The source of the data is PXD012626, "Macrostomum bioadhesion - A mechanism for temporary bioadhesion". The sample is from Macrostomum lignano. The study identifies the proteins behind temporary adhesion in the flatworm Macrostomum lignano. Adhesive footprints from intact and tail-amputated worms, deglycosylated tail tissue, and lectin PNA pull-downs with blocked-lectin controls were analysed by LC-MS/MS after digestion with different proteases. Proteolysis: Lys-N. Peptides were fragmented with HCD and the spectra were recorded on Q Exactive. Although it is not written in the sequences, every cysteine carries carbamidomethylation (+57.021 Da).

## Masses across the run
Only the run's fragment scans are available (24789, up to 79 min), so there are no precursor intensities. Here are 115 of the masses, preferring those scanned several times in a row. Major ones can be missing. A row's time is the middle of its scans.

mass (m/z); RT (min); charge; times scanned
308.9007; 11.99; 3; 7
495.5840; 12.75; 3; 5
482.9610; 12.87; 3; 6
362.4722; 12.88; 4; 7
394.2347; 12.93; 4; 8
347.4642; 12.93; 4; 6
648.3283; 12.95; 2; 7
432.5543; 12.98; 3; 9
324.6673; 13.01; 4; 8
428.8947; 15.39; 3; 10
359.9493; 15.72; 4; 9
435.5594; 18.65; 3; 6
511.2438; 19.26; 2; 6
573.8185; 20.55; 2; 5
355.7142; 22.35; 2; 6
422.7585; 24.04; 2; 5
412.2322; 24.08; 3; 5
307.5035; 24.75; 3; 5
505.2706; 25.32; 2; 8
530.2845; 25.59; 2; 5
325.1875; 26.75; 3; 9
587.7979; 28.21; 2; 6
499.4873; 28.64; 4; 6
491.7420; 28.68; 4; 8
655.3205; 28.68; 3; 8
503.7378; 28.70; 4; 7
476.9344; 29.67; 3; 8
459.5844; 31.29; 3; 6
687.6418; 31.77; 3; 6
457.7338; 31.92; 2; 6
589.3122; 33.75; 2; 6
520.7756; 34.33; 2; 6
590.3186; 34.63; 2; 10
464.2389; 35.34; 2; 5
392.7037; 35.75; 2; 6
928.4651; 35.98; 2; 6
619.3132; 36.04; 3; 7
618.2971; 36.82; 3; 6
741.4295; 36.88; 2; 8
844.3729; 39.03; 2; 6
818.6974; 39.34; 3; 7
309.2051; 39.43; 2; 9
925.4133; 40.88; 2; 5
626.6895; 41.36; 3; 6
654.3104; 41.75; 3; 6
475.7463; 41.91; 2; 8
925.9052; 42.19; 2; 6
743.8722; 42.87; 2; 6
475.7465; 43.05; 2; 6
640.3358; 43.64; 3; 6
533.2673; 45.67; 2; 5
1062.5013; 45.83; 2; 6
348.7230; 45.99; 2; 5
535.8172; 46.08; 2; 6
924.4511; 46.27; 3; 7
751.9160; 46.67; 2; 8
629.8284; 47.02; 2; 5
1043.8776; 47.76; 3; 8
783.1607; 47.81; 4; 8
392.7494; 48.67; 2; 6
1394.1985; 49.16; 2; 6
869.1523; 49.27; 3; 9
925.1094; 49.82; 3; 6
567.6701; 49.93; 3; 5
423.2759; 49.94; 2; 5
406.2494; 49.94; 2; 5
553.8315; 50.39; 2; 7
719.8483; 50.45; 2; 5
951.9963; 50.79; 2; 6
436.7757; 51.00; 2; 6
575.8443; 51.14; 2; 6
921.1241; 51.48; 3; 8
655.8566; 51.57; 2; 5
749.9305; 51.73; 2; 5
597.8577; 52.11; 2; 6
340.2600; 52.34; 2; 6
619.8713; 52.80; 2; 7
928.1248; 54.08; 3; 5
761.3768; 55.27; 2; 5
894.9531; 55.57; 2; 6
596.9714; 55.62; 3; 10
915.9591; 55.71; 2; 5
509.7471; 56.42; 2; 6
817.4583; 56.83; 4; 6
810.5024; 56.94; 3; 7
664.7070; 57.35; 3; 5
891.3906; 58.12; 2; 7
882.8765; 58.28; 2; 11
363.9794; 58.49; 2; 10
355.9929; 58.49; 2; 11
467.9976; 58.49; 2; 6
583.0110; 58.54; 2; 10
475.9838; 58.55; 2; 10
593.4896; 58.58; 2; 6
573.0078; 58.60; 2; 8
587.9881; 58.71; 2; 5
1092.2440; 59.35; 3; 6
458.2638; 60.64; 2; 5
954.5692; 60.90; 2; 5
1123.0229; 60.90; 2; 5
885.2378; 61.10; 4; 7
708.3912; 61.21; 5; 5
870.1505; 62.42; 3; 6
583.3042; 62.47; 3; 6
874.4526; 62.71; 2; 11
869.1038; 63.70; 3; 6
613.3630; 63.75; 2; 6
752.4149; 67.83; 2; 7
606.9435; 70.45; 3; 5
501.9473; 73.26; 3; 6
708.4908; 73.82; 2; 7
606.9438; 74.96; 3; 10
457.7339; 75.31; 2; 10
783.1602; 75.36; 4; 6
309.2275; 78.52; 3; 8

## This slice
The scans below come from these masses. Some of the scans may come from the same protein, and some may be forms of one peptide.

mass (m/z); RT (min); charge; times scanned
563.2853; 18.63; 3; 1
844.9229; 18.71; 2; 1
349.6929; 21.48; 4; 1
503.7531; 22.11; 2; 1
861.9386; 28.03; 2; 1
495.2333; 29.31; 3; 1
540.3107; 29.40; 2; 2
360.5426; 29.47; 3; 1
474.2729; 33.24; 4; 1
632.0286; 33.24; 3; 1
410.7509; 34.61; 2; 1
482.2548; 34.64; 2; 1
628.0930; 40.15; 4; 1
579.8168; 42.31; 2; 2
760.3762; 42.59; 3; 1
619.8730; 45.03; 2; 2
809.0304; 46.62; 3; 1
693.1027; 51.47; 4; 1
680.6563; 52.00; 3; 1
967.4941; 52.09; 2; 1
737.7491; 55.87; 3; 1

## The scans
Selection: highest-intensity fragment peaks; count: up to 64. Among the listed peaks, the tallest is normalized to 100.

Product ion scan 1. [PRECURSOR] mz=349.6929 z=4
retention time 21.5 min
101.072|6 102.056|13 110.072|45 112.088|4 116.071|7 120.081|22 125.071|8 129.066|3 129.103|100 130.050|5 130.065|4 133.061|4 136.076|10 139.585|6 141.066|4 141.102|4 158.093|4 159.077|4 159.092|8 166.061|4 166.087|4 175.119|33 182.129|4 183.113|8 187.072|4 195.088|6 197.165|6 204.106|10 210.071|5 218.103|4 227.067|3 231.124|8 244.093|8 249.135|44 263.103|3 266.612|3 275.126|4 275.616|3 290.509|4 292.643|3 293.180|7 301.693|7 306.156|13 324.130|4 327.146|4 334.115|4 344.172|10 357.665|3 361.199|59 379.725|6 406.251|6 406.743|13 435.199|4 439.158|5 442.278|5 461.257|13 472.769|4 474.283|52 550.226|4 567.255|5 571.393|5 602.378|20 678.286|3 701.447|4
Identified fragments: y1+ +R at 175.119, y2+ +W at 361.199, y3+ +I at 474.283, y4+ +K at 602.378, y4++ at 301.693, y5+ +V at 701.447, y7++ +DQ at 472.769, b5+ at 567.255, y1-NH3+ at 158.093, y2-NH3+ at 344.172, y4-NH3++ at 293.180, y6-NH3++ at 406.743, b2-NH3+ at 249.135, b2-NH3++ at 125.071, b3-NH3+ at 306.156, b4-NH3+ at 435.199, b4-NH3++ at 218.103, b5-NH3+ at 550.226, b5-H2O++ at 275.126, b5-NH3++ at 275.616, b6-NH3+ at 678.286, int(GE-CO) at 159.077, int(GE) at 187.072, int(HG) at 195.088, int(DQ) at 244.093, int(HGE) at 324.130, int(HGED) at 439.158, immonium Q at 101.072, immonium E at 102.056, immonium H at 110.072, immonium R-NH3 at 112.088, immonium W at 159.092
Rank 1: KHGEDQVKIWR
ID confidence: very high
Source protein: Phosphoglycerate mutase (BOX15_Mlig015371g1, A0A267EKS2)

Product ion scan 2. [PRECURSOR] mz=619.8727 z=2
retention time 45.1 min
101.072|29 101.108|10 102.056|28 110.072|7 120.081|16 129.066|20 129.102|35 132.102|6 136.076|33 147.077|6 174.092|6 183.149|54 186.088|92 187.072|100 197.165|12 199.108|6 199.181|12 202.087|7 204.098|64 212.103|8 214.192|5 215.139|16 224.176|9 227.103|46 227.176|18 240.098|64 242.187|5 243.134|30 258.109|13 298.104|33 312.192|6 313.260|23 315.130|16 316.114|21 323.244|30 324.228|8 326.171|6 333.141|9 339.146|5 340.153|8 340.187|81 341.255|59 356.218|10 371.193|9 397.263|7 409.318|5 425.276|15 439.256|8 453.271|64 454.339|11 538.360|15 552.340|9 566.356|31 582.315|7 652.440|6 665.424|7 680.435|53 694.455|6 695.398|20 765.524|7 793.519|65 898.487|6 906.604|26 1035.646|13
Identified fragments: y2+ +QG at 204.098, y3+ +E at 333.141, y8+ at 898.487, b2+ +KI at 242.187, b3+ +V at 341.255, b6+ +PEI at 680.435, b7+ +L at 793.519, b7++ at 397.263, b8+ +L at 906.604, b9+ +E at 1035.646, y2-H2O+ at 186.088, y2-NH3+ at 187.072, y3-H2O+ at 315.130, y3-NH3+ at 316.114, b2-H2O+ at 224.176, b3-H2O+ at 323.244, b3-NH3+ at 324.228, a1+ at 101.108, a2+ at 214.192, a3+ at 313.260, a6+ at 652.440, a7+ at 765.524, int(VPE) at 326.171, int(PEI) at 340.187, int(EIL) at 356.218, int(LEQ) at 371.193, int(IVPE) at 439.256, int(PEIL) at 453.271, int(PEILL) at 566.356, int(PEILLE) at 695.398, immonium Q at 101.072, immonium E at 102.056
Rank 1: KIVPEILLEQG
ID confidence: very high
Source protein: Citrate synthase (BOX15_Mlig020621g3, A0A267GLV3)

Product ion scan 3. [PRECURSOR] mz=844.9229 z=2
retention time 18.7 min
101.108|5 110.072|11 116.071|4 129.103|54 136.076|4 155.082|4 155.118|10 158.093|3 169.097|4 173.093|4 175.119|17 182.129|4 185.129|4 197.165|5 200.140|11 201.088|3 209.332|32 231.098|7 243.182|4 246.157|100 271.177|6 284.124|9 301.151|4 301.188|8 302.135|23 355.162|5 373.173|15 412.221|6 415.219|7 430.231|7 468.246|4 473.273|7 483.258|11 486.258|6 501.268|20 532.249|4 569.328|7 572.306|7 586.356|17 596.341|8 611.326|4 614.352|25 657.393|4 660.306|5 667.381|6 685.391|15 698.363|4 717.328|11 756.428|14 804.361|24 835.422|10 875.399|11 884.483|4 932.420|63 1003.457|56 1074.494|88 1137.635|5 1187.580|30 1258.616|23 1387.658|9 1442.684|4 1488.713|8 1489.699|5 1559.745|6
Identified fragments: y1+ +R at 175.119, y2+ +A at 246.157, y5+ +NGD at 532.249, y7+ +GA at 660.306, y8+ +G at 717.328, y9+ +S at 804.361, y10+ +A at 875.399, y11+ +G at 932.420, y12+ +A at 1003.457, y13+ +A at 1074.494, y14+ +I at 1187.580, y15+ +A at 1258.616, y16+ +E at 1387.658, y17+ +T at 1488.713, y18+ +A at 1559.745, b2+ +KA at 200.140, b3+ +T at 301.188, b4+ +E at 430.231, b5+ +A at 501.268, b6+ +I at 614.352, b7+ +A at 685.391, b8+ +A at 756.428, b10+ +GA at 884.483, b11++ +S at 486.258, b17+ at 1442.684, y1-NH3+ at 158.093, b2-H2O+ at 182.129, b4-H2O+ at 412.221, b5-H2O+ at 483.258, b6-H2O+ at 596.341, b7-H2O+ at 667.381, a1+ at 101.108, a5+ at 473.273, a6+ at 586.356, a7+ at 657.393, prec-H2O++ at 835.422, int(AT-H2O) at 155.082, int(AT) at 173.093, int(AI) at 185.129, int(EA) at 201.088, int(TE) at 231.098, int(ATE-H2O) at 284.124, int(ATE) at 302.135, int(ATEA) at 373.173, int(TEAI) at 415.219
Rank 1: KATEAIAAGASGGANGDAR via the M+1 peak
ID confidence: very high
Source protein: Hemerythrin domain-containing protein (A0A1I8J8A8)

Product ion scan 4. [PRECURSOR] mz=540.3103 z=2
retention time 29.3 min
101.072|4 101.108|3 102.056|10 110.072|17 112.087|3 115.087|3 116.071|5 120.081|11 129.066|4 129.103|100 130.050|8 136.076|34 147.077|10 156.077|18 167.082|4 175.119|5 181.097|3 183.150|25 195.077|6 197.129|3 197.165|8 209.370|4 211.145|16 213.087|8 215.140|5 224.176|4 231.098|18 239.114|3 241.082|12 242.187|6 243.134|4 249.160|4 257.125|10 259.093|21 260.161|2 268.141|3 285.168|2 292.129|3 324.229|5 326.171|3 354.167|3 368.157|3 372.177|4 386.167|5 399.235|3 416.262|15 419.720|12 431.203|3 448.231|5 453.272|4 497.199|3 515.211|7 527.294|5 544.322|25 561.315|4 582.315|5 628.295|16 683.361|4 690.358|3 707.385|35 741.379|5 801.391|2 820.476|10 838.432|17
Identified fragments: y1+ +H at 156.077, y2+ +T at 257.125, y3+ +E at 386.167, y4+ +E at 515.211, y5+ +I at 628.295, y6+ +I at 741.379, y7+ +P at 838.432, y7++ at 419.720, b2+ +KI at 242.187, y2-H2O+ at 239.114, y3-H2O+ at 368.157, y4-H2O+ at 497.199, b2-H2O+ at 224.176, a1+ at 101.108, int(IPI) at 324.229, int(IEE-H2O) at 354.167, int(IEE) at 372.177, int(PIIE) at 453.272, int(PIIEE) at 582.315, int(PIIEET) at 683.361, immonium E at 102.056, immonium H at 110.072
Rank 1: KIPIIEETH
ID confidence: very high
Source protein: PPM-type phosphatase domain-containing protein (BOX15_Mlig005523g1, A0A267H0E2)

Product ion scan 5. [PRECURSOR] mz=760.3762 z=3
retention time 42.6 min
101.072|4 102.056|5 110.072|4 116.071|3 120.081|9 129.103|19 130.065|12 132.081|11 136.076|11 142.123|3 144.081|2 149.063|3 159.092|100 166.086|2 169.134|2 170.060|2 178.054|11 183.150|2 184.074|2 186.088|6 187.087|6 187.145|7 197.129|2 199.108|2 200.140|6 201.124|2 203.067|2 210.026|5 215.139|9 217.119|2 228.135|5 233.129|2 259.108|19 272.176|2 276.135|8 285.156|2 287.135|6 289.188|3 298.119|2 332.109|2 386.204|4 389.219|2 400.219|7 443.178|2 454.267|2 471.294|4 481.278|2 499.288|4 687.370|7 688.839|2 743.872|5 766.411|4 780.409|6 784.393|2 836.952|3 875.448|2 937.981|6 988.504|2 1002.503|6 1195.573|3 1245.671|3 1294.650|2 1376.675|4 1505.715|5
Identified fragments: y2+ +WA at 276.135, b2+ +LT at 215.139, b4+ +GQ at 400.219, b5+ +V at 499.288, b11+ at 1245.671, b12++ +Q at 687.370, b13++ +W at 780.409, b14++ +I at 836.952, b16++ +SD at 937.981, b17++ +E at 1002.503, b2-H2O+ at 197.129, b5-H2O+ at 481.278, a2+ at 187.145, a5+ at 471.294, int(GQ) at 186.088, int(QV-CO) at 200.140, int(IS) at 201.124, int(SD) at 203.067, int(QV) at 228.135, int(GQV) at 285.156, int(TGQ) at 287.135, int(SDE) at 332.109, int(TGQV) at 386.204, immonium Q at 101.072, immonium E at 102.056, immonium H at 110.072, immonium W at 159.092
Rank 1: LTGQVPEQRHVQWISDEWA
ID confidence: high
Source protein: Citrate synthase (BOX15_Mlig020621g3, A0A267GLV3)

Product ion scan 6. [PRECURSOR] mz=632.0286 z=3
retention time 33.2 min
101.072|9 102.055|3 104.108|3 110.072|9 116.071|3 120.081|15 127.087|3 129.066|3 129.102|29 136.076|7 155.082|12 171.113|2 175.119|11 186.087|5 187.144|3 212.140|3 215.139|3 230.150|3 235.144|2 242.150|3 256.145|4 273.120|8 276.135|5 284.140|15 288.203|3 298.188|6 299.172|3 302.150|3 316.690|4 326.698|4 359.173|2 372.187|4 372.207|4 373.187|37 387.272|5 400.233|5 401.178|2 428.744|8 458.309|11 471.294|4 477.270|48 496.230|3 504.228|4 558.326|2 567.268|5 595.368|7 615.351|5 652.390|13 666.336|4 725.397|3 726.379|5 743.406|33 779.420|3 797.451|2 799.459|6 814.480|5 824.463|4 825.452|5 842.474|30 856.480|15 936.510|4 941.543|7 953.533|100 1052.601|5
Identified fragments: y1+ +R at 175.119, y2+ +L at 288.203, y3+ +V at 387.272, y4+ +A at 458.309, y5+ +H at 595.368, y5++ at 298.188, y6+ +G at 652.390, y6++ at 326.698, y7+ +F at 799.459, y7++ at 400.233, y8+ +G at 856.480, y8++ at 428.744, y9+ +P at 953.533, y9++ at 477.270, y10+ +V at 1052.601, b2+ +KT at 230.150, b4+ +LQ at 471.294, b5+ +S at 558.326, b6+ +G at 615.351, b7+ +Q at 743.406, b7++ at 372.207, b8+ +V at 842.474, b9+ +V at 941.543, y9-NH3+ at 936.510, b2-H2O+ at 212.140, b6-H2O++ at 299.172, b7-H2O+ at 725.397, b7-NH3+ at 726.379, b8-H2O+ at 824.463, b8-NH3+ at 825.452, a8+ at 814.480, int(PG-CO) at 127.087, int(PG) at 155.082, int(AV) at 171.113, int(GQ) at 186.087, int(TL-CO) at 187.144, int(TL) at 215.139, int(LQ) at 242.150, int(QSG) at 273.120, int(PGF) at 302.150, int(PGFG) at 359.173, int(SGQV) at 372.187, int(QSGQ) at 401.178, int(PGFGH) at 496.230, int(PGFGHA) at 567.268, immonium Q at 101.072, immonium H at 110.072, immonium F at 120.081
Rank 1: KTLQSGQVVPGFGHAVLR
ID confidence: very high
Source protein: Citrate synthase (BOX15_Mlig020621g3, A0A267GLV3)

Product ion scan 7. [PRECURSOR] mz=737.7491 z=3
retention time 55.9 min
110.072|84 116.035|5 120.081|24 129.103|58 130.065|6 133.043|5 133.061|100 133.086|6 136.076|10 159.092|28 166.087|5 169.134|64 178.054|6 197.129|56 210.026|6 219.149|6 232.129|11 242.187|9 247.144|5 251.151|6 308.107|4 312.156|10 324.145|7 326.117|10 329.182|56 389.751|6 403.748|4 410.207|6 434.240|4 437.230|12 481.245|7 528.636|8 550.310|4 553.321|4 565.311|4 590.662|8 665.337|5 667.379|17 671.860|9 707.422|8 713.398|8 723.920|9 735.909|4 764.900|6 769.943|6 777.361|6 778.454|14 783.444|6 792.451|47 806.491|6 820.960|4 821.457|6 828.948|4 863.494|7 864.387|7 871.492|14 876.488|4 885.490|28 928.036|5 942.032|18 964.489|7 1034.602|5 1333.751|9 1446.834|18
Identified fragments: y1+ +N at 133.061, y2+ +V at 232.129, y3+ +P at 329.182, b2+ +IK at 242.187, b6+ at 707.422, b7+ +V at 806.491, b7++ at 403.748, b9+ +LD at 1034.602, b10++ +A at 553.321, b12+ +LD at 1333.751, b12++ at 667.379, b13+ +L at 1446.834, b13++ at 723.920, b14++ +H at 792.451, b15++ +W at 885.490, b16++ +I at 942.032, y1-NH3+ at 116.035, y3-NH3+ at 312.156, b14-H2O++ at 783.444, b15-H2O++ at 876.488, int(PV-CO) at 169.134, int(PV) at 197.129, int(LH) at 251.151, int(HW) at 324.145, int(LHW) at 437.230, immonium H at 110.072, immonium W at 159.092
Rank 1: IKTLNHVLDALDLHWIPVN
ID confidence: very high
Source protein: Phosphoglycerate mutase (BOX15_Mlig015371g1, A0A267EKS2)

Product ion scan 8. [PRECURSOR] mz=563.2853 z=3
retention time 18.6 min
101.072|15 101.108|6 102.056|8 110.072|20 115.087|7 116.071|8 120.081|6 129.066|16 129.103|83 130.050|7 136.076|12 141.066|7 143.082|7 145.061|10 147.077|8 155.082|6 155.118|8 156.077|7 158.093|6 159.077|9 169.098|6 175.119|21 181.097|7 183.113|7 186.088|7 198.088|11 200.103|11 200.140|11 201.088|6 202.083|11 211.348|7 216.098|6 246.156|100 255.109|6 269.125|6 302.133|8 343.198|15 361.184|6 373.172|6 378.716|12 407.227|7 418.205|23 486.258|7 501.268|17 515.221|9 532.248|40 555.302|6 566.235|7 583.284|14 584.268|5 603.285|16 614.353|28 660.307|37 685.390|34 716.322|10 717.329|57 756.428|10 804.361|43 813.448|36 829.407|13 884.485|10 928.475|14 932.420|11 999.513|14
Identified fragments: y1+ +R at 175.119, y2+ +A at 246.156, y3+ +D at 361.184, y3++ at 181.097, y4+ +G at 418.205, y5+ +N at 532.248, y6+ +A at 603.285, y7+ +G at 660.307, y8+ +G at 717.329, y9+ +S at 804.361, y11+ +GA at 932.420, b2+ +KA at 200.140, b5+ +TEA at 501.268, b6+ +I at 614.353, b7+ +A at 685.390, b7++ at 343.198, b8+ +A at 756.428, b8++ at 378.716, b9+ +G at 813.448, b9++ at 407.227, b10+ +A at 884.485, b11++ +S at 486.258, y1-NH3+ at 158.093, y5-NH3+ at 515.221, b2-NH3+ at 183.113, a1+ at 101.108, int(AG-CO) at 101.072, int(AA-CO) at 115.087, int(AG) at 129.066, int(AS-H2O) at 141.066, int(AA) at 143.082, int(SG) at 145.061, int(AS) at 159.077, int(AN) at 186.088, int(GAS-H2O) at 198.088, int(AAG) at 200.103, int(EA) at 201.088, int(SGG) at 202.083, int(GAS) at 216.098, int(ATE) at 302.133, int(ATEA) at 373.172, immonium E at 102.056
Rank 1: KATEAIAAGASGGANGDAR
ID confidence: very high
Source protein: Hemerythrin domain-containing protein (A0A1I8J8A8)

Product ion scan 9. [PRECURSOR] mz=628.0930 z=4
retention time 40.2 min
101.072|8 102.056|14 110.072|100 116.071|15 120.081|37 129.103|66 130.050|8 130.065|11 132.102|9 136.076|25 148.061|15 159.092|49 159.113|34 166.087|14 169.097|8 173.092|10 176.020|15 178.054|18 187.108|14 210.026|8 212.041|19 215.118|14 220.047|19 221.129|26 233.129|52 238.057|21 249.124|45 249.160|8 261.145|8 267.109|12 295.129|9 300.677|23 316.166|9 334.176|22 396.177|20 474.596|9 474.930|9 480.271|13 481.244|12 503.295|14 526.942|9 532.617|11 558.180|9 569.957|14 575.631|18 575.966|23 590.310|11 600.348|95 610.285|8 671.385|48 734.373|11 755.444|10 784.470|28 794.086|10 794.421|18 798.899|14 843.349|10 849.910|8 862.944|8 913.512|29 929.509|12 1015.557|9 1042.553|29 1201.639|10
Identified fragments: y5+ at 503.295, y6+ +P at 600.348, y6++ at 300.677, y8+ +IA at 784.470, y9+ +E at 913.512, y10+ +E at 1042.553, y11++ +H at 590.310, y21+++ at 794.086, b3++ +KDT at 173.092, b6+ +VAR at 671.385, b13+++ at 532.617, b14++ +E at 862.944, b14+++ at 575.631, immonium E at 102.056, immonium H at 110.072, immonium Y at 136.076, immonium W at 159.092, b14+++ 13C at 575.966, y21+++ 13C at 794.421
Rank 1: KDTVARVLPYWHEEIAPAIRSG via the M+1 peak
ID confidence: high
Source protein: Phosphoglycerate mutase (BOX15_Mlig015371g1, A0A267EKS2)

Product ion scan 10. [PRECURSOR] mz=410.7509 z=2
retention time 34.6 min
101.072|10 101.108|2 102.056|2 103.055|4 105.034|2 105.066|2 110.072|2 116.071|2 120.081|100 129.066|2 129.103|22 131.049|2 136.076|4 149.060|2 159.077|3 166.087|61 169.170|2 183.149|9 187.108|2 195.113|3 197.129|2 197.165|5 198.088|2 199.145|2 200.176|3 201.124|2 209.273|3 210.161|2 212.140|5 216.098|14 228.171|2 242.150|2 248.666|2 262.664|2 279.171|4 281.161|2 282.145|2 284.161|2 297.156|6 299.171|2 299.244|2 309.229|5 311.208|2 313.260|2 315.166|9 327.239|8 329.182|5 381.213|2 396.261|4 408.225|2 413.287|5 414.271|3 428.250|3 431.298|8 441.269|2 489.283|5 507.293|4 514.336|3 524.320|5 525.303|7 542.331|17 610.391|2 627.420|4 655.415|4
Identified fragments: y1+ +F at 166.087, y2+ +I at 279.171, b2+ +KV at 228.171, b3+ +V at 327.239, b4+ +S at 414.271, b5+ +Q at 542.331, b6+ +I at 655.415, b2-H2O+ at 210.161, b3-H2O+ at 309.229, b4-H2O+ at 396.261, b5-H2O+ at 524.320, b5-NH3+ at 525.303, b5-H2O++ at 262.664, a1+ at 101.108, a2+ at 200.176, a3+ at 299.244, a5+ at 514.336, a6+ at 627.420, int(VS) at 187.108, int(SQ-H2O) at 198.088, int(VV) at 199.145, int(SQ) at 216.098, int(QI) at 242.150, int(VSQ-H2O) at 297.156, int(VSQ) at 315.166, int(SQI) at 329.182, int(VSQI) at 428.250, immonium Q at 101.072, immonium F at 120.081
Rank 1: KVVSQIF
ID confidence: high
Source protein: Citrate synthase (BOX15_Mlig020621g3, A0A267GLV3)

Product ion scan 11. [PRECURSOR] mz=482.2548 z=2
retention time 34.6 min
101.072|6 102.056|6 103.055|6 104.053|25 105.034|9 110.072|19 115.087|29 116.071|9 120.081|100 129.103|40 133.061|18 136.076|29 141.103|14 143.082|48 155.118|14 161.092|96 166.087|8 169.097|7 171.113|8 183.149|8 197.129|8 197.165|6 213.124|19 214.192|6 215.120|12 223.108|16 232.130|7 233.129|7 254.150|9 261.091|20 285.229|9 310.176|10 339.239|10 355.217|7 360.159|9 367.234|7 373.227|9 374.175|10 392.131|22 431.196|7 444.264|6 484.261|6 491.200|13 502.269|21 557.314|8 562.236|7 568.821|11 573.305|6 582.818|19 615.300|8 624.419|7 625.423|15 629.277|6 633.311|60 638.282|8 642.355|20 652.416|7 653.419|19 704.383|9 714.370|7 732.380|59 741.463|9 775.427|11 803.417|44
Identified fragments: y2+ +AA at 161.092, y3+ +A at 232.130, b3+ +KLM at 373.227, b4+ +E at 502.269, b5+ +M at 633.311, b6+ +V at 732.380, b7+ +A at 803.417, y2-H2O+ at 143.082, b3-H2O+ at 355.217, b4-H2O+ at 484.261, b5-H2O+ at 615.300, b6-H2O+ at 714.370, a2+ at 214.192, a6+ at 704.383, a7+ at 775.427, int(EMV) at 360.159, int(LME) at 374.175, int(MEM) at 392.131, int(EMVA) at 431.196, int(MEMV) at 491.200, immonium E at 102.056, immonium M at 104.053
Rank 1: KLMEMVAAA
ID confidence: very high
Source protein: Citrate synthase (BOX15_Mlig020621g3, A0A267GLV3)

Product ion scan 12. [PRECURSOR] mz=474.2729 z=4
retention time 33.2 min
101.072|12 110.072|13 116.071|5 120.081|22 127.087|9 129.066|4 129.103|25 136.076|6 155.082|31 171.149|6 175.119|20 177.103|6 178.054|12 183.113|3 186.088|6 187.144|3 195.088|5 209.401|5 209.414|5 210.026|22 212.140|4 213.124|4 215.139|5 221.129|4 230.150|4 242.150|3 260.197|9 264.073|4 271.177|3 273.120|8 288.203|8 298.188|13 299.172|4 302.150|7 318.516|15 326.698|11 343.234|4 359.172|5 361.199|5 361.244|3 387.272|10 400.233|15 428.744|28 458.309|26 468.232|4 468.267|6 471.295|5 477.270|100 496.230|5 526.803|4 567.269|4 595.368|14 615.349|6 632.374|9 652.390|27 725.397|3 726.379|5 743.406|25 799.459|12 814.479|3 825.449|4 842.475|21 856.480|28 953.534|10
Same neutral mass as scan 6, in a different charge state and at about the same time. The peaks in common include that scan's y6+, y6++, y7+, y7++, y8+, y8++, y9+ and y9++.
Identified fragments: y1+ +R at 175.119, y2+ +L at 288.203, y3+ +V at 387.272, y4+ +A at 458.309, y5+ +H at 595.368, y5++ at 298.188, y6+ +G at 652.390, y6++ at 326.698, y7+ +F at 799.459, y7++ at 400.233, y8+ +G at 856.480, y8++ at 428.744, y9+ +P at 953.534, y9++ at 477.270, y9+++ at 318.516, y10++ +V at 526.803, b2+ +KT at 230.150, b3+ +L at 343.234, b4+ +Q at 471.295, b6+ +SG at 615.349, b7+ +Q at 743.406, b8+ +V at 842.475, y2-NH3+ at 271.177, b2-H2O+ at 212.140, b2-NH3+ at 213.124, b6-H2O++ at 299.172, b7-H2O+ at 725.397, b7-NH3+ at 726.379, b8-NH3+ at 825.449, a8+ at 814.479, int(PG-CO) at 127.087, int(PG) at 155.082, int(GQ) at 186.088, int(TL-CO) at 187.144, int(GH) at 195.088, int(TL) at 215.139, int(LQ) at 242.150, int(QSG) at 273.120, int(PGF) at 302.150, int(PGFG) at 359.172, int(PGFGH) at 496.230, int(PGFGHA) at 567.269, immonium Q at 101.072, immonium H at 110.072, immonium F at 120.081
Rank 1: KTLQSGQVVPGFGHAVLR
ID confidence: very high
Source protein: Citrate synthase (BOX15_Mlig020621g3, A0A267GLV3)

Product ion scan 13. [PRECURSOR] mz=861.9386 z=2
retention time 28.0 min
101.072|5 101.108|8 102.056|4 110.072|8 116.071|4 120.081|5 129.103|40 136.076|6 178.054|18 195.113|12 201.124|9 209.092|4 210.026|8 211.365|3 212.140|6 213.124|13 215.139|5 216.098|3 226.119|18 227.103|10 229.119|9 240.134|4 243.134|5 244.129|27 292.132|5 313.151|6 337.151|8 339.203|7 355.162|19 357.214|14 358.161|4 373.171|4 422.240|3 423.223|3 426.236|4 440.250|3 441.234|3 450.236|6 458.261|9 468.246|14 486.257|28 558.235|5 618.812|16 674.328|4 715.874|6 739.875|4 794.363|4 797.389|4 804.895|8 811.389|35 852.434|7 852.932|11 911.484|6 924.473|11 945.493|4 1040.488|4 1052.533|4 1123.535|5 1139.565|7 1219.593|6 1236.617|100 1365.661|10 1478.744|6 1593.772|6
Identified fragments: y2+ +CL at 292.132, y4+ +HE at 558.235, y6+ +PR at 811.389, y7+ +L at 924.473, y8+ +Q at 1052.533, y9+ +S at 1139.565, y10+ +P at 1236.617, y10++ at 618.812, y11+ +E at 1365.661, y12+ +L at 1478.744, y12++ at 739.875, y13+ +D at 1593.772, y13++ at 797.389, b2+ +KD at 244.129, b3+ +L at 357.214, b4+ +E at 486.257, b8+ at 911.484, b12++ at 715.874, y6-NH3+ at 794.363, y10-NH3+ at 1219.593, y11-H2O++ at 674.328, b2-H2O+ at 226.119, b2-NH3+ at 227.103, b3-H2O+ at 339.203, b4-H2O+ at 468.246, a1+ at 101.108, a4+ at 458.261, prec-H2O++ at 852.434, prec-NH3++ at 852.932, int(DL-CO) at 201.124, int(LE-CO) at 215.139, int(SQ) at 216.098, int(DL) at 229.119, int(LE) at 243.134, int(PSQ) at 313.151, int(DLE) at 358.161, int(PSQL) at 426.236, immonium Q at 101.072, immonium E at 102.056, immonium H at 110.072
Rank 1: KDLEPSQLPRHECL via the M+1 peak
ID confidence: very high
Source protein: Phosphoglycerate mutase (BOX15_Mlig015371g1, A0A267EKS2)

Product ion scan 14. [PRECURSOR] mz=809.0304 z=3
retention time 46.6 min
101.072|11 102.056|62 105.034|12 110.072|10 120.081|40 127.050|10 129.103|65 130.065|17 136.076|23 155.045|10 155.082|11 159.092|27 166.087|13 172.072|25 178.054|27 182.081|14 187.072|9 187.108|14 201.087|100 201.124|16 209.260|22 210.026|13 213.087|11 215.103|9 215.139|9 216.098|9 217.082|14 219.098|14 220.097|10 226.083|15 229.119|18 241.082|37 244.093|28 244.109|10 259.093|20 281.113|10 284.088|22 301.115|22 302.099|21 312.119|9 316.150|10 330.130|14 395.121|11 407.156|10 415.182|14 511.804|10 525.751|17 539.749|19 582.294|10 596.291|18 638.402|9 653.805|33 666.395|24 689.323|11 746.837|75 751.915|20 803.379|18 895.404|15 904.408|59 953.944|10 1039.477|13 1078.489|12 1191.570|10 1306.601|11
Identified fragments: y2+ +EA at 219.098, b8+ at 1078.489, b8++ at 539.749, b9+ +I at 1191.570, b9++ at 596.291, b10+ +D at 1306.601, b10++ at 653.805, b11++ +A at 689.323, b12++ +D at 746.837, b13++ +L at 803.379, b15++ +SD at 904.408, b16++ +V at 953.944, b18++ +GN at 1039.477, y2-H2O+ at 201.087, y3-H2O+ at 330.130, b15-H2O++ at 895.404, int(GNE) at 301.115, int(DAD) at 302.099, int(DLS) at 316.150, int(IDAD) at 415.182, immonium E at 102.056, immonium F at 120.081, immonium W at 159.092
Rank 1: KENRFCGWIDADLSDVGNEEA
ID confidence: very high
Source protein: Phosphoglycerate mutase (BOX15_Mlig015371g1, A0A267EKS2)

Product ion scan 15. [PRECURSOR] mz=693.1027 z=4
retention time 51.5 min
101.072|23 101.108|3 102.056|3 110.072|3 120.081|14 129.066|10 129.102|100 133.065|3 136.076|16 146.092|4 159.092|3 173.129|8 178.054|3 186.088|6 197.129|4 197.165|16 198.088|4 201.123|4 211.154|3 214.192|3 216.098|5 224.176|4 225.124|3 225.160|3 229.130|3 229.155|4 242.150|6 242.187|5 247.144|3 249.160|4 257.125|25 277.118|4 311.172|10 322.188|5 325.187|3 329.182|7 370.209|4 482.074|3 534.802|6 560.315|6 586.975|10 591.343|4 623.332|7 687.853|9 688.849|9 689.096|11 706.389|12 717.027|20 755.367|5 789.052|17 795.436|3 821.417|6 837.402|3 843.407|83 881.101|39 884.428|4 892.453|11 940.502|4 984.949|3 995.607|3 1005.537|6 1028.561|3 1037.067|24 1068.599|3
Identified fragments: y6+ at 560.315, y12++ at 623.332, y13++ +E at 687.853, y16+++ +IRD at 586.975, y19+++ +FNE at 717.027, y20+++ +D at 755.367, y21+++ +T at 789.052, y22+++ +Y at 843.407, y23+++ +I at 881.101, b2+ +KI at 242.187, b2-H2O+ at 224.176, b2-NH3+ at 225.160, a1+ at 101.108, a2+ at 214.192, prec-NH3++++ at 688.849, int(AG-CO) at 101.072, int(AG) at 129.066, int(AGS-H2O) at 198.088, int(AGS) at 216.098, int(IAG) at 242.150, int(IAGS) at 329.182, immonium E at 102.056, immonium F at 120.081, immonium Y at 136.076, prec-NH3++++ 13C at 689.096
Rank 1: KIYTDFNEIRDEIARETDRIAGSG
ID confidence: high
Source protein: dynamin GTPase (A0A1I8I6J2)

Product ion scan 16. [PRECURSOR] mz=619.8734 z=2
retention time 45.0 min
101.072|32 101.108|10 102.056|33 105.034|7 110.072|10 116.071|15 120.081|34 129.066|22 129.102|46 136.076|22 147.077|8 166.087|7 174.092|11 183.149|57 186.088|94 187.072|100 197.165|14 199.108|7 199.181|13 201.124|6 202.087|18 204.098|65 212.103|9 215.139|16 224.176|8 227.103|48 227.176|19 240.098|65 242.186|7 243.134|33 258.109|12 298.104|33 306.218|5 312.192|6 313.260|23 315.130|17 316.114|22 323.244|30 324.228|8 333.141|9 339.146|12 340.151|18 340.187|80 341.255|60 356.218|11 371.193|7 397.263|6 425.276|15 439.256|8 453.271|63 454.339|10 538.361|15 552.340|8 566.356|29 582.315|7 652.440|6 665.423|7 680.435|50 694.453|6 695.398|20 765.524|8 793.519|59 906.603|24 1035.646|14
The same precursor as scan 2 and at about the same time. Shared peaks include that scan's b3+, b6+, b7+, b7++, b8+, b9+, y2+ and y3+.
Identified fragments: y2+ +QG at 204.098, y3+ +E at 333.141, b2+ +KI at 242.186, b3+ +V at 341.255, b6+ +PEI at 680.435, b7+ +L at 793.519, b7++ at 397.263, b8+ +L at 906.603, b9+ +E at 1035.646, y2-H2O+ at 186.088, y2-NH3+ at 187.072, y3-H2O+ at 315.130, y3-NH3+ at 316.114, b2-H2O+ at 224.176, b3-H2O+ at 323.244, b3-NH3+ at 324.228, a1+ at 101.108, a3+ at 313.260, a6+ at 652.440, a7+ at 765.524, int(PEI) at 340.187, int(EIL) at 356.218, int(LEQ) at 371.193, int(IVPE) at 439.256, int(PEIL) at 453.271, int(PEILL) at 566.356, int(PEILLE) at 695.398, immonium Q at 101.072, immonium E at 102.056
Rank 1: KIVPEILLEQG
ID confidence: very high
Source protein: Citrate synthase (BOX15_Mlig020621g3, A0A267GLV3)

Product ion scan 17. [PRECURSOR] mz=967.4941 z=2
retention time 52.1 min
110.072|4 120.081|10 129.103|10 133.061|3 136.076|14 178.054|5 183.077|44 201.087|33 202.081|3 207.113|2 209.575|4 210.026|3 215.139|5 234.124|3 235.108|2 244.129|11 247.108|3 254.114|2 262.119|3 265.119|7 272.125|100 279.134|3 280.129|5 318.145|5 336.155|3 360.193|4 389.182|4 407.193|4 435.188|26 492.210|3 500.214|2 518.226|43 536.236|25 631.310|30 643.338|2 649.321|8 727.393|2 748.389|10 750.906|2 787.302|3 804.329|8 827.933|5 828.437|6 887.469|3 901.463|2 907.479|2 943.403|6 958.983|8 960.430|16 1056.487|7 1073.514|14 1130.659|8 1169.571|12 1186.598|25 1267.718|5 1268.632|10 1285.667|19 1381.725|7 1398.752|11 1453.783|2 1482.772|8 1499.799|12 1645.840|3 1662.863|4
Identified fragments: y1+ +N at 133.061, y2+ +F at 280.129, y7+ at 804.329, y8+ +R at 960.430, y9+ +I at 1073.514, y10+ +L at 1186.598, y11+ +V at 1285.667, y11++ at 643.338, y12+ +L at 1398.752, y13+ +T at 1499.799, y14+ +Y at 1662.863, b2+ +[Acetyl]-SA at 201.087, b3+ +A at 272.125, b4+ +Y at 435.188, b5+ +T at 536.236, b6+ +L at 649.321, b7+ +V at 748.389, b10+ +LIR at 1130.659, b11+ +H at 1267.718, b13+ +GE at 1453.783, b13++ at 727.393, b15++ +SN at 827.933, b16++ +F at 901.463, y2-H2O+ at 262.119, y7-NH3+ at 787.302, y8-NH3+ at 943.403, y9-NH3+ at 1056.487, y10-NH3+ at 1169.571, y11-NH3+ at 1268.632, y12-NH3+ at 1381.725, y13-NH3+ at 1482.772, y14-NH3+ at 1645.840, b2-H2O+ at 183.077, b3-H2O+ at 254.114, b5-H2O+ at 518.226, b6-H2O+ at 631.310, a3+ at 244.129, a4+ at 407.193, prec-NH3++ at 958.983, int(SN) at 202.081, int(AY-CO) at 207.113, int(TL) at 215.139, int(AY) at 235.108, int(YT-H2O) at 247.108, int(YT) at 265.119, int(AYT-H2O) at 318.145, int(AYT) at 336.155, immonium H at 110.072, immonium F at 120.081, immonium Y at 136.076, b15++ 13C at 828.437
Rank 1: [Acetyl]-SAAYTLVLIRHGESNFN
ID confidence: very high
Source protein: Phosphoglycerate mutase (BOX15_Mlig015371g1, A0A267EKS2)

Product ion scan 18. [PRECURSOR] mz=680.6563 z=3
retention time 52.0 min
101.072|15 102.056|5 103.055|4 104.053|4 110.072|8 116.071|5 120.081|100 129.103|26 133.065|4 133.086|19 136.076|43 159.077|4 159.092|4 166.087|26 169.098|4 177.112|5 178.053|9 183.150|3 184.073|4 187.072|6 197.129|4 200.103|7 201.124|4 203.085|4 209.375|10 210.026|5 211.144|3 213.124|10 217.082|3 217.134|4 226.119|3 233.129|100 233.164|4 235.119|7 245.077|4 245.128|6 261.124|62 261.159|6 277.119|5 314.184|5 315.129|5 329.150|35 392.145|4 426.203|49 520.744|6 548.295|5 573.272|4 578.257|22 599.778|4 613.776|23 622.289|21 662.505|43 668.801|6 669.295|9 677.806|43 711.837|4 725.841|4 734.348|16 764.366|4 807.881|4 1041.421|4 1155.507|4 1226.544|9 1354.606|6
Identified fragments: y1+ +F at 166.087, y2+ +Y at 329.150, y3+ +P at 426.203, y4+ +F at 573.272, b3+ +KNA at 314.184, b5+ +PH at 548.295, b7+ +SE at 764.366, b9++ +FE at 520.744, b10+ +D at 1155.507, b10++ at 578.257, b11+ +A at 1226.544, b11++ at 613.776, b12+ +Q at 1354.606, b12++ at 677.806, b13++ +L at 734.348, b14++ +F at 807.881, b2-NH3+ at 226.119, b12-H2O++ at 668.801, b12-NH3++ at 669.295, b13-NH3++ at 725.841, int(DA-CO) at 159.077, int(AP) at 169.098, int(DA) at 187.072, int(AQ) at 200.103, int(SE) at 217.082, int(FP-CO) at 217.134, int(PY-CO) at 233.129, int(LF-CO) at 233.164, int(PH) at 235.119, int(ED) at 245.077, int(FP) at 245.128, int(PY) at 261.124, int(LF) at 261.159, int(EF) at 277.119, int(DAQ) at 315.129, int(FED) at 392.145, immonium Q at 101.072, immonium E at 102.056, immonium H at 110.072, immonium F at 120.081, immonium Y at 136.076
Rank 1: KNAPHSEFEDAQLFPYF
ID confidence: very high
Source protein: Hemerythrin domain-containing protein (A0A1I8J8A8)

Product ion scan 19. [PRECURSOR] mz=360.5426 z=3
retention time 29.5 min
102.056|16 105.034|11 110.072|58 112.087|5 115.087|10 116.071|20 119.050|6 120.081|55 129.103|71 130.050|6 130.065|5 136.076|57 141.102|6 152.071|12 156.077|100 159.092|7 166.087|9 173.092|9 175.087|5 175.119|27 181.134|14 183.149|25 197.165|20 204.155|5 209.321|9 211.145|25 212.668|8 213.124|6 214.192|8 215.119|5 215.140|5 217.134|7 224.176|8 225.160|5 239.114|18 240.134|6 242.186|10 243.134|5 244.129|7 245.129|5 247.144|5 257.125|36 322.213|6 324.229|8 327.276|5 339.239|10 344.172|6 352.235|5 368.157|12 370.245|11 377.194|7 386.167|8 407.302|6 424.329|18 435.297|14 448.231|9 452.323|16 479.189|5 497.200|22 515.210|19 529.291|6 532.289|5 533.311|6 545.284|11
The same neutral mass as scan 4, in a different charge state and at about the same time. Recurring here: scan 4's b2+, y1+, y2+, y3+ and y4+.
Identified fragments: y1+ +H at 156.077, y2+ +T at 257.125, y3+ +E at 386.167, y4+ +E at 515.210, b2+ +KI at 242.186, b3+ +P at 339.239, b4+ +I at 452.323, y2-H2O+ at 239.114, y3-H2O+ at 368.157, y4-H2O+ at 497.200, b2-H2O+ at 224.176, b2-NH3+ at 225.160, b3-NH3+ at 322.213, b4-NH3+ at 435.297, a2+ at 214.192, a4+ at 424.329, int(IPI) at 324.229, immonium E at 102.056, immonium H at 110.072
Rank 1: KIPIIEETH
ID confidence: very high
Source protein: PPM-type phosphatase domain-containing protein (BOX15_Mlig005523g1, A0A267H0E2)

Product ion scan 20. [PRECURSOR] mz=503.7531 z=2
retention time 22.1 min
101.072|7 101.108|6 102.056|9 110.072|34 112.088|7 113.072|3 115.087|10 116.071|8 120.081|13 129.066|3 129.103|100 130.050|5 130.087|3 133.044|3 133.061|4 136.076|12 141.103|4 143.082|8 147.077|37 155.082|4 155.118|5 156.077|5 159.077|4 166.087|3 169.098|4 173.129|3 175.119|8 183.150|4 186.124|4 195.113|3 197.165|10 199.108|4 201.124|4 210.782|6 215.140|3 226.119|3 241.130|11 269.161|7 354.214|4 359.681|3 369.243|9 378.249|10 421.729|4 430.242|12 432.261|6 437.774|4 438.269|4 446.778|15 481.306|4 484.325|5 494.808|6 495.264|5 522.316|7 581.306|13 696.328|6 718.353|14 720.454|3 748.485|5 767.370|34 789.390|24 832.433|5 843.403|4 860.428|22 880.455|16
Identified fragments: y2+ +AG at 147.077, b2+ +KG at 186.124, b4+ +FV at 432.261, b7+ +NGD at 718.353, b7++ at 359.681, b8+ +A at 789.390, b9+ +A at 860.428, y2-H2O+ at 129.066, b2-NH3+ at 169.098, b9-NH3+ at 843.403, a1+ at 101.108, a9+ at 832.433, immonium F at 120.081
Rank 1: KGFVNGDAAAG
ID confidence: very high
Source protein: DUF3421 domain-containing protein (BOX15_Mlig034094g2, A0A267E679)

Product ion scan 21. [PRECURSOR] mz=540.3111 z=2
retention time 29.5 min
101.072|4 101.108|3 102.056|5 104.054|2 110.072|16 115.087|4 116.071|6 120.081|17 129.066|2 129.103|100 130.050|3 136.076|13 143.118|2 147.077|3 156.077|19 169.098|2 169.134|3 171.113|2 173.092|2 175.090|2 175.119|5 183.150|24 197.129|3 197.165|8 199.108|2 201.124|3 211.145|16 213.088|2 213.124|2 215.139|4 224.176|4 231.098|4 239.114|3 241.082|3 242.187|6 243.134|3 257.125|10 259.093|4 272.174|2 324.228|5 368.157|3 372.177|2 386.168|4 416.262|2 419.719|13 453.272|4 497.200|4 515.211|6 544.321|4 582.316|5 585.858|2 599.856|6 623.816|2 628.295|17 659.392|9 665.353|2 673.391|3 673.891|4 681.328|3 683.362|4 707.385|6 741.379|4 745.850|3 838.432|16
Same precursor as scan 4 and at about the same time. The peaks in common include that scan's y1+, y2+, y3+, y4+, y5+, y6+, y7+ and y7++.
Identified fragments: y1+ +H at 156.077, y2+ +T at 257.125, y3+ +E at 386.168, y4+ +E at 515.211, y5+ +I at 628.295, y6+ +I at 741.379, y7+ +P at 838.432, y7++ at 419.719, b2+ +KI at 242.187, y2-H2O+ at 239.114, y3-H2O+ at 368.157, y4-H2O+ at 497.200, b2-H2O+ at 224.176, a1+ at 101.108, int(IPI) at 324.228, int(IEE) at 372.177, int(PIIE) at 453.272, int(PIIEE) at 582.316, int(PIIEET) at 683.362, immonium E at 102.056, immonium H at 110.072
Rank 1: KIPIIEETH
ID confidence: very high
Source protein: PPM-type phosphatase domain-containing protein (BOX15_Mlig005523g1, A0A267H0E2)

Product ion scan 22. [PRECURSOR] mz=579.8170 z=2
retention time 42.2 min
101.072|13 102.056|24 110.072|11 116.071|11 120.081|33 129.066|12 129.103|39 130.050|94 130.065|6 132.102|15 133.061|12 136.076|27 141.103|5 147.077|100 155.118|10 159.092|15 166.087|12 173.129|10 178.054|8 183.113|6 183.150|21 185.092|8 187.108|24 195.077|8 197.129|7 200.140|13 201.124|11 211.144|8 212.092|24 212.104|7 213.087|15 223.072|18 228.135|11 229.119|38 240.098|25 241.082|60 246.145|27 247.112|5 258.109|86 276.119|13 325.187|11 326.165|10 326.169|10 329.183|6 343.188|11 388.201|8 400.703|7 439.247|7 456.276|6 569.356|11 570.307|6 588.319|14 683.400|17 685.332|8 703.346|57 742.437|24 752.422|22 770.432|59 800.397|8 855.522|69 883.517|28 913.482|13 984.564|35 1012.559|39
Identified fragments: y1+ +L at 132.102, y2+ +N at 246.145, b3+ +KCV at 388.201, b5+ +SI at 588.319, b6+ +D at 703.346, b7+ +P at 800.397, b7++ at 400.703, b8+ +I at 913.482, y2-H2O+ at 228.135, y2-NH3+ at 229.119, b5-H2O+ at 570.307, b6-H2O+ at 685.332
Rank 1: KCVSIDPINL
ID confidence: very high
Source protein: dynamin GTPase (A0A1I8I6J2)

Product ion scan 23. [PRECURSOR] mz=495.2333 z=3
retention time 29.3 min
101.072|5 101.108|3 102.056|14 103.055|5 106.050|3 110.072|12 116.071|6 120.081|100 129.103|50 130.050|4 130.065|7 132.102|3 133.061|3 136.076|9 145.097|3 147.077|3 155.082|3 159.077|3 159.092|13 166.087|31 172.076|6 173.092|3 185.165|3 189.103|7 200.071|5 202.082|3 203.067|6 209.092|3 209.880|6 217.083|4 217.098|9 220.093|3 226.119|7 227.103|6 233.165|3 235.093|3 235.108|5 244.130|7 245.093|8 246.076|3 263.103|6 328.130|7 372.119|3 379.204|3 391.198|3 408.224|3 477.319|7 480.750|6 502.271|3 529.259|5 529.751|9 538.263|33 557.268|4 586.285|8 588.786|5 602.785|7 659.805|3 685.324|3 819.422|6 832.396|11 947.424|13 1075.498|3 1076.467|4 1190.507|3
Identified fragments: y1+ +F at 166.087, b2+ +KD at 244.130, b3+ +F at 391.198, b8++ at 480.750, b9++ +D at 538.263, b10++ +E at 602.785, b11++ +N at 659.805, y2-NH3+ at 263.103, y8-H2O+ at 947.424, y9-NH3+ at 1076.467, b2-H2O+ at 226.119, b2-NH3+ at 227.103, b6-NH3++ at 379.204, b9-H2O++ at 529.259, b9-NH3++ at 529.751, a1+ at 101.108, immonium Q at 101.072, immonium E at 102.056, immonium F at 120.081
Rank 1: KDFQVRGEDENF
ID confidence: very high
Source protein: Uncharacterized protein (BOX15_Mlig019353g1, A0A267EZN7)

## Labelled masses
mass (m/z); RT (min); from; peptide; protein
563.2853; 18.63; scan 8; KATEAIAAGASGGANGDAR; Hemerythrin domain-containing protein (A0A1I8J8A8)
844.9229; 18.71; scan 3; KATEAIAAGASGGANGDAR via the M+1 peak; Hemerythrin domain-containing protein (A0A1I8J8A8)
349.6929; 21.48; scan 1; KHGEDQVKIWR; Phosphoglycerate mutase (A0A267EKS2)
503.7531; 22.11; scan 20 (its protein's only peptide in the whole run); KGFVNGDAAAG; DUF3421 domain-containing protein (A0A267E679) (rests on one peptide)
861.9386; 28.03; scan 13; KDLEPSQLPRHECL via the M+1 peak; Phosphoglycerate mutase (A0A267EKS2)
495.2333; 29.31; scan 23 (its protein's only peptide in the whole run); KDFQVRGEDENF; Uncharacterized protein (A0A267EZN7) (rests on one peptide)
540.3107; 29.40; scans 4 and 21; KIPIIEETH; PPM-type phosphatase domain-containing protein (A0A267H0E2)
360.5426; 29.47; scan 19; KIPIIEETH; PPM-type phosphatase domain-containing protein (A0A267H0E2)
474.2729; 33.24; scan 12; KTLQSGQVVPGFGHAVLR; Citrate synthase (A0A267GLV3)
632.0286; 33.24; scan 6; KTLQSGQVVPGFGHAVLR; Citrate synthase (A0A267GLV3)
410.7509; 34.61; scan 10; KVVSQIF; Citrate synthase (A0A267GLV3)
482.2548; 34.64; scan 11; KLMEMVAAA; Citrate synthase (A0A267GLV3)
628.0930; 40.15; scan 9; KDTVARVLPYWHEEIAPAIRSG via the M+1 peak; Phosphoglycerate mutase (A0A267EKS2)
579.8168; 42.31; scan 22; KCVSIDPINL; dynamin GTPase (A0A1I8I6J2)
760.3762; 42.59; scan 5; LTGQVPEQRHVQWISDEWA; Citrate synthase (A0A267GLV3)
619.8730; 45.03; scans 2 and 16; KIVPEILLEQG; Citrate synthase (A0A267GLV3)
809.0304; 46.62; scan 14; KENRFCGWIDADLSDVGNEEA; Phosphoglycerate mutase (A0A267EKS2)
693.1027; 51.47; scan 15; KIYTDFNEIRDEIARETDRIAGSG; dynamin GTPase (A0A1I8I6J2)
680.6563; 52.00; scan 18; KNAPHSEFEDAQLFPYF; Hemerythrin domain-containing protein (A0A1I8J8A8)
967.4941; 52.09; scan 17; [Acetyl]-SAAYTLVLIRHGESNFN; Phosphoglycerate mutase (A0A267EKS2)
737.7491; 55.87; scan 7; IKTLNHVLDALDLHWIPVN; Phosphoglycerate mutase (A0A267EKS2)

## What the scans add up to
- Scans 1, 7, 9, 13, 14 and 17: 6 peptides of Phosphoglycerate mutase (BOX15_Mlig015371g1, A0A267EKS2). These scans cover residues 9-46, 72-90, 114-124 and 149-184 of its 258 residues.
- Scans 2, 5, 6, 10, 11, 12 and 16: 5 peptides of Citrate synthase (BOX15_Mlig020621g3, A0A267GLV3). These scans cover residues 128-146, 338-355, 379-396 and 460-468 of its 470 residues.
- Scans 3, 8 and 18: 2 peptides of Hemerythrin domain-containing protein (A0A1I8J8A8). These scans cover residues 160-176 and 203-221 of its 276 residues.
- Scans 15 and 22: 2 peptides of dynamin GTPase (A0A1I8I6J2). These scans cover residues 683-716 of its 1264 residues.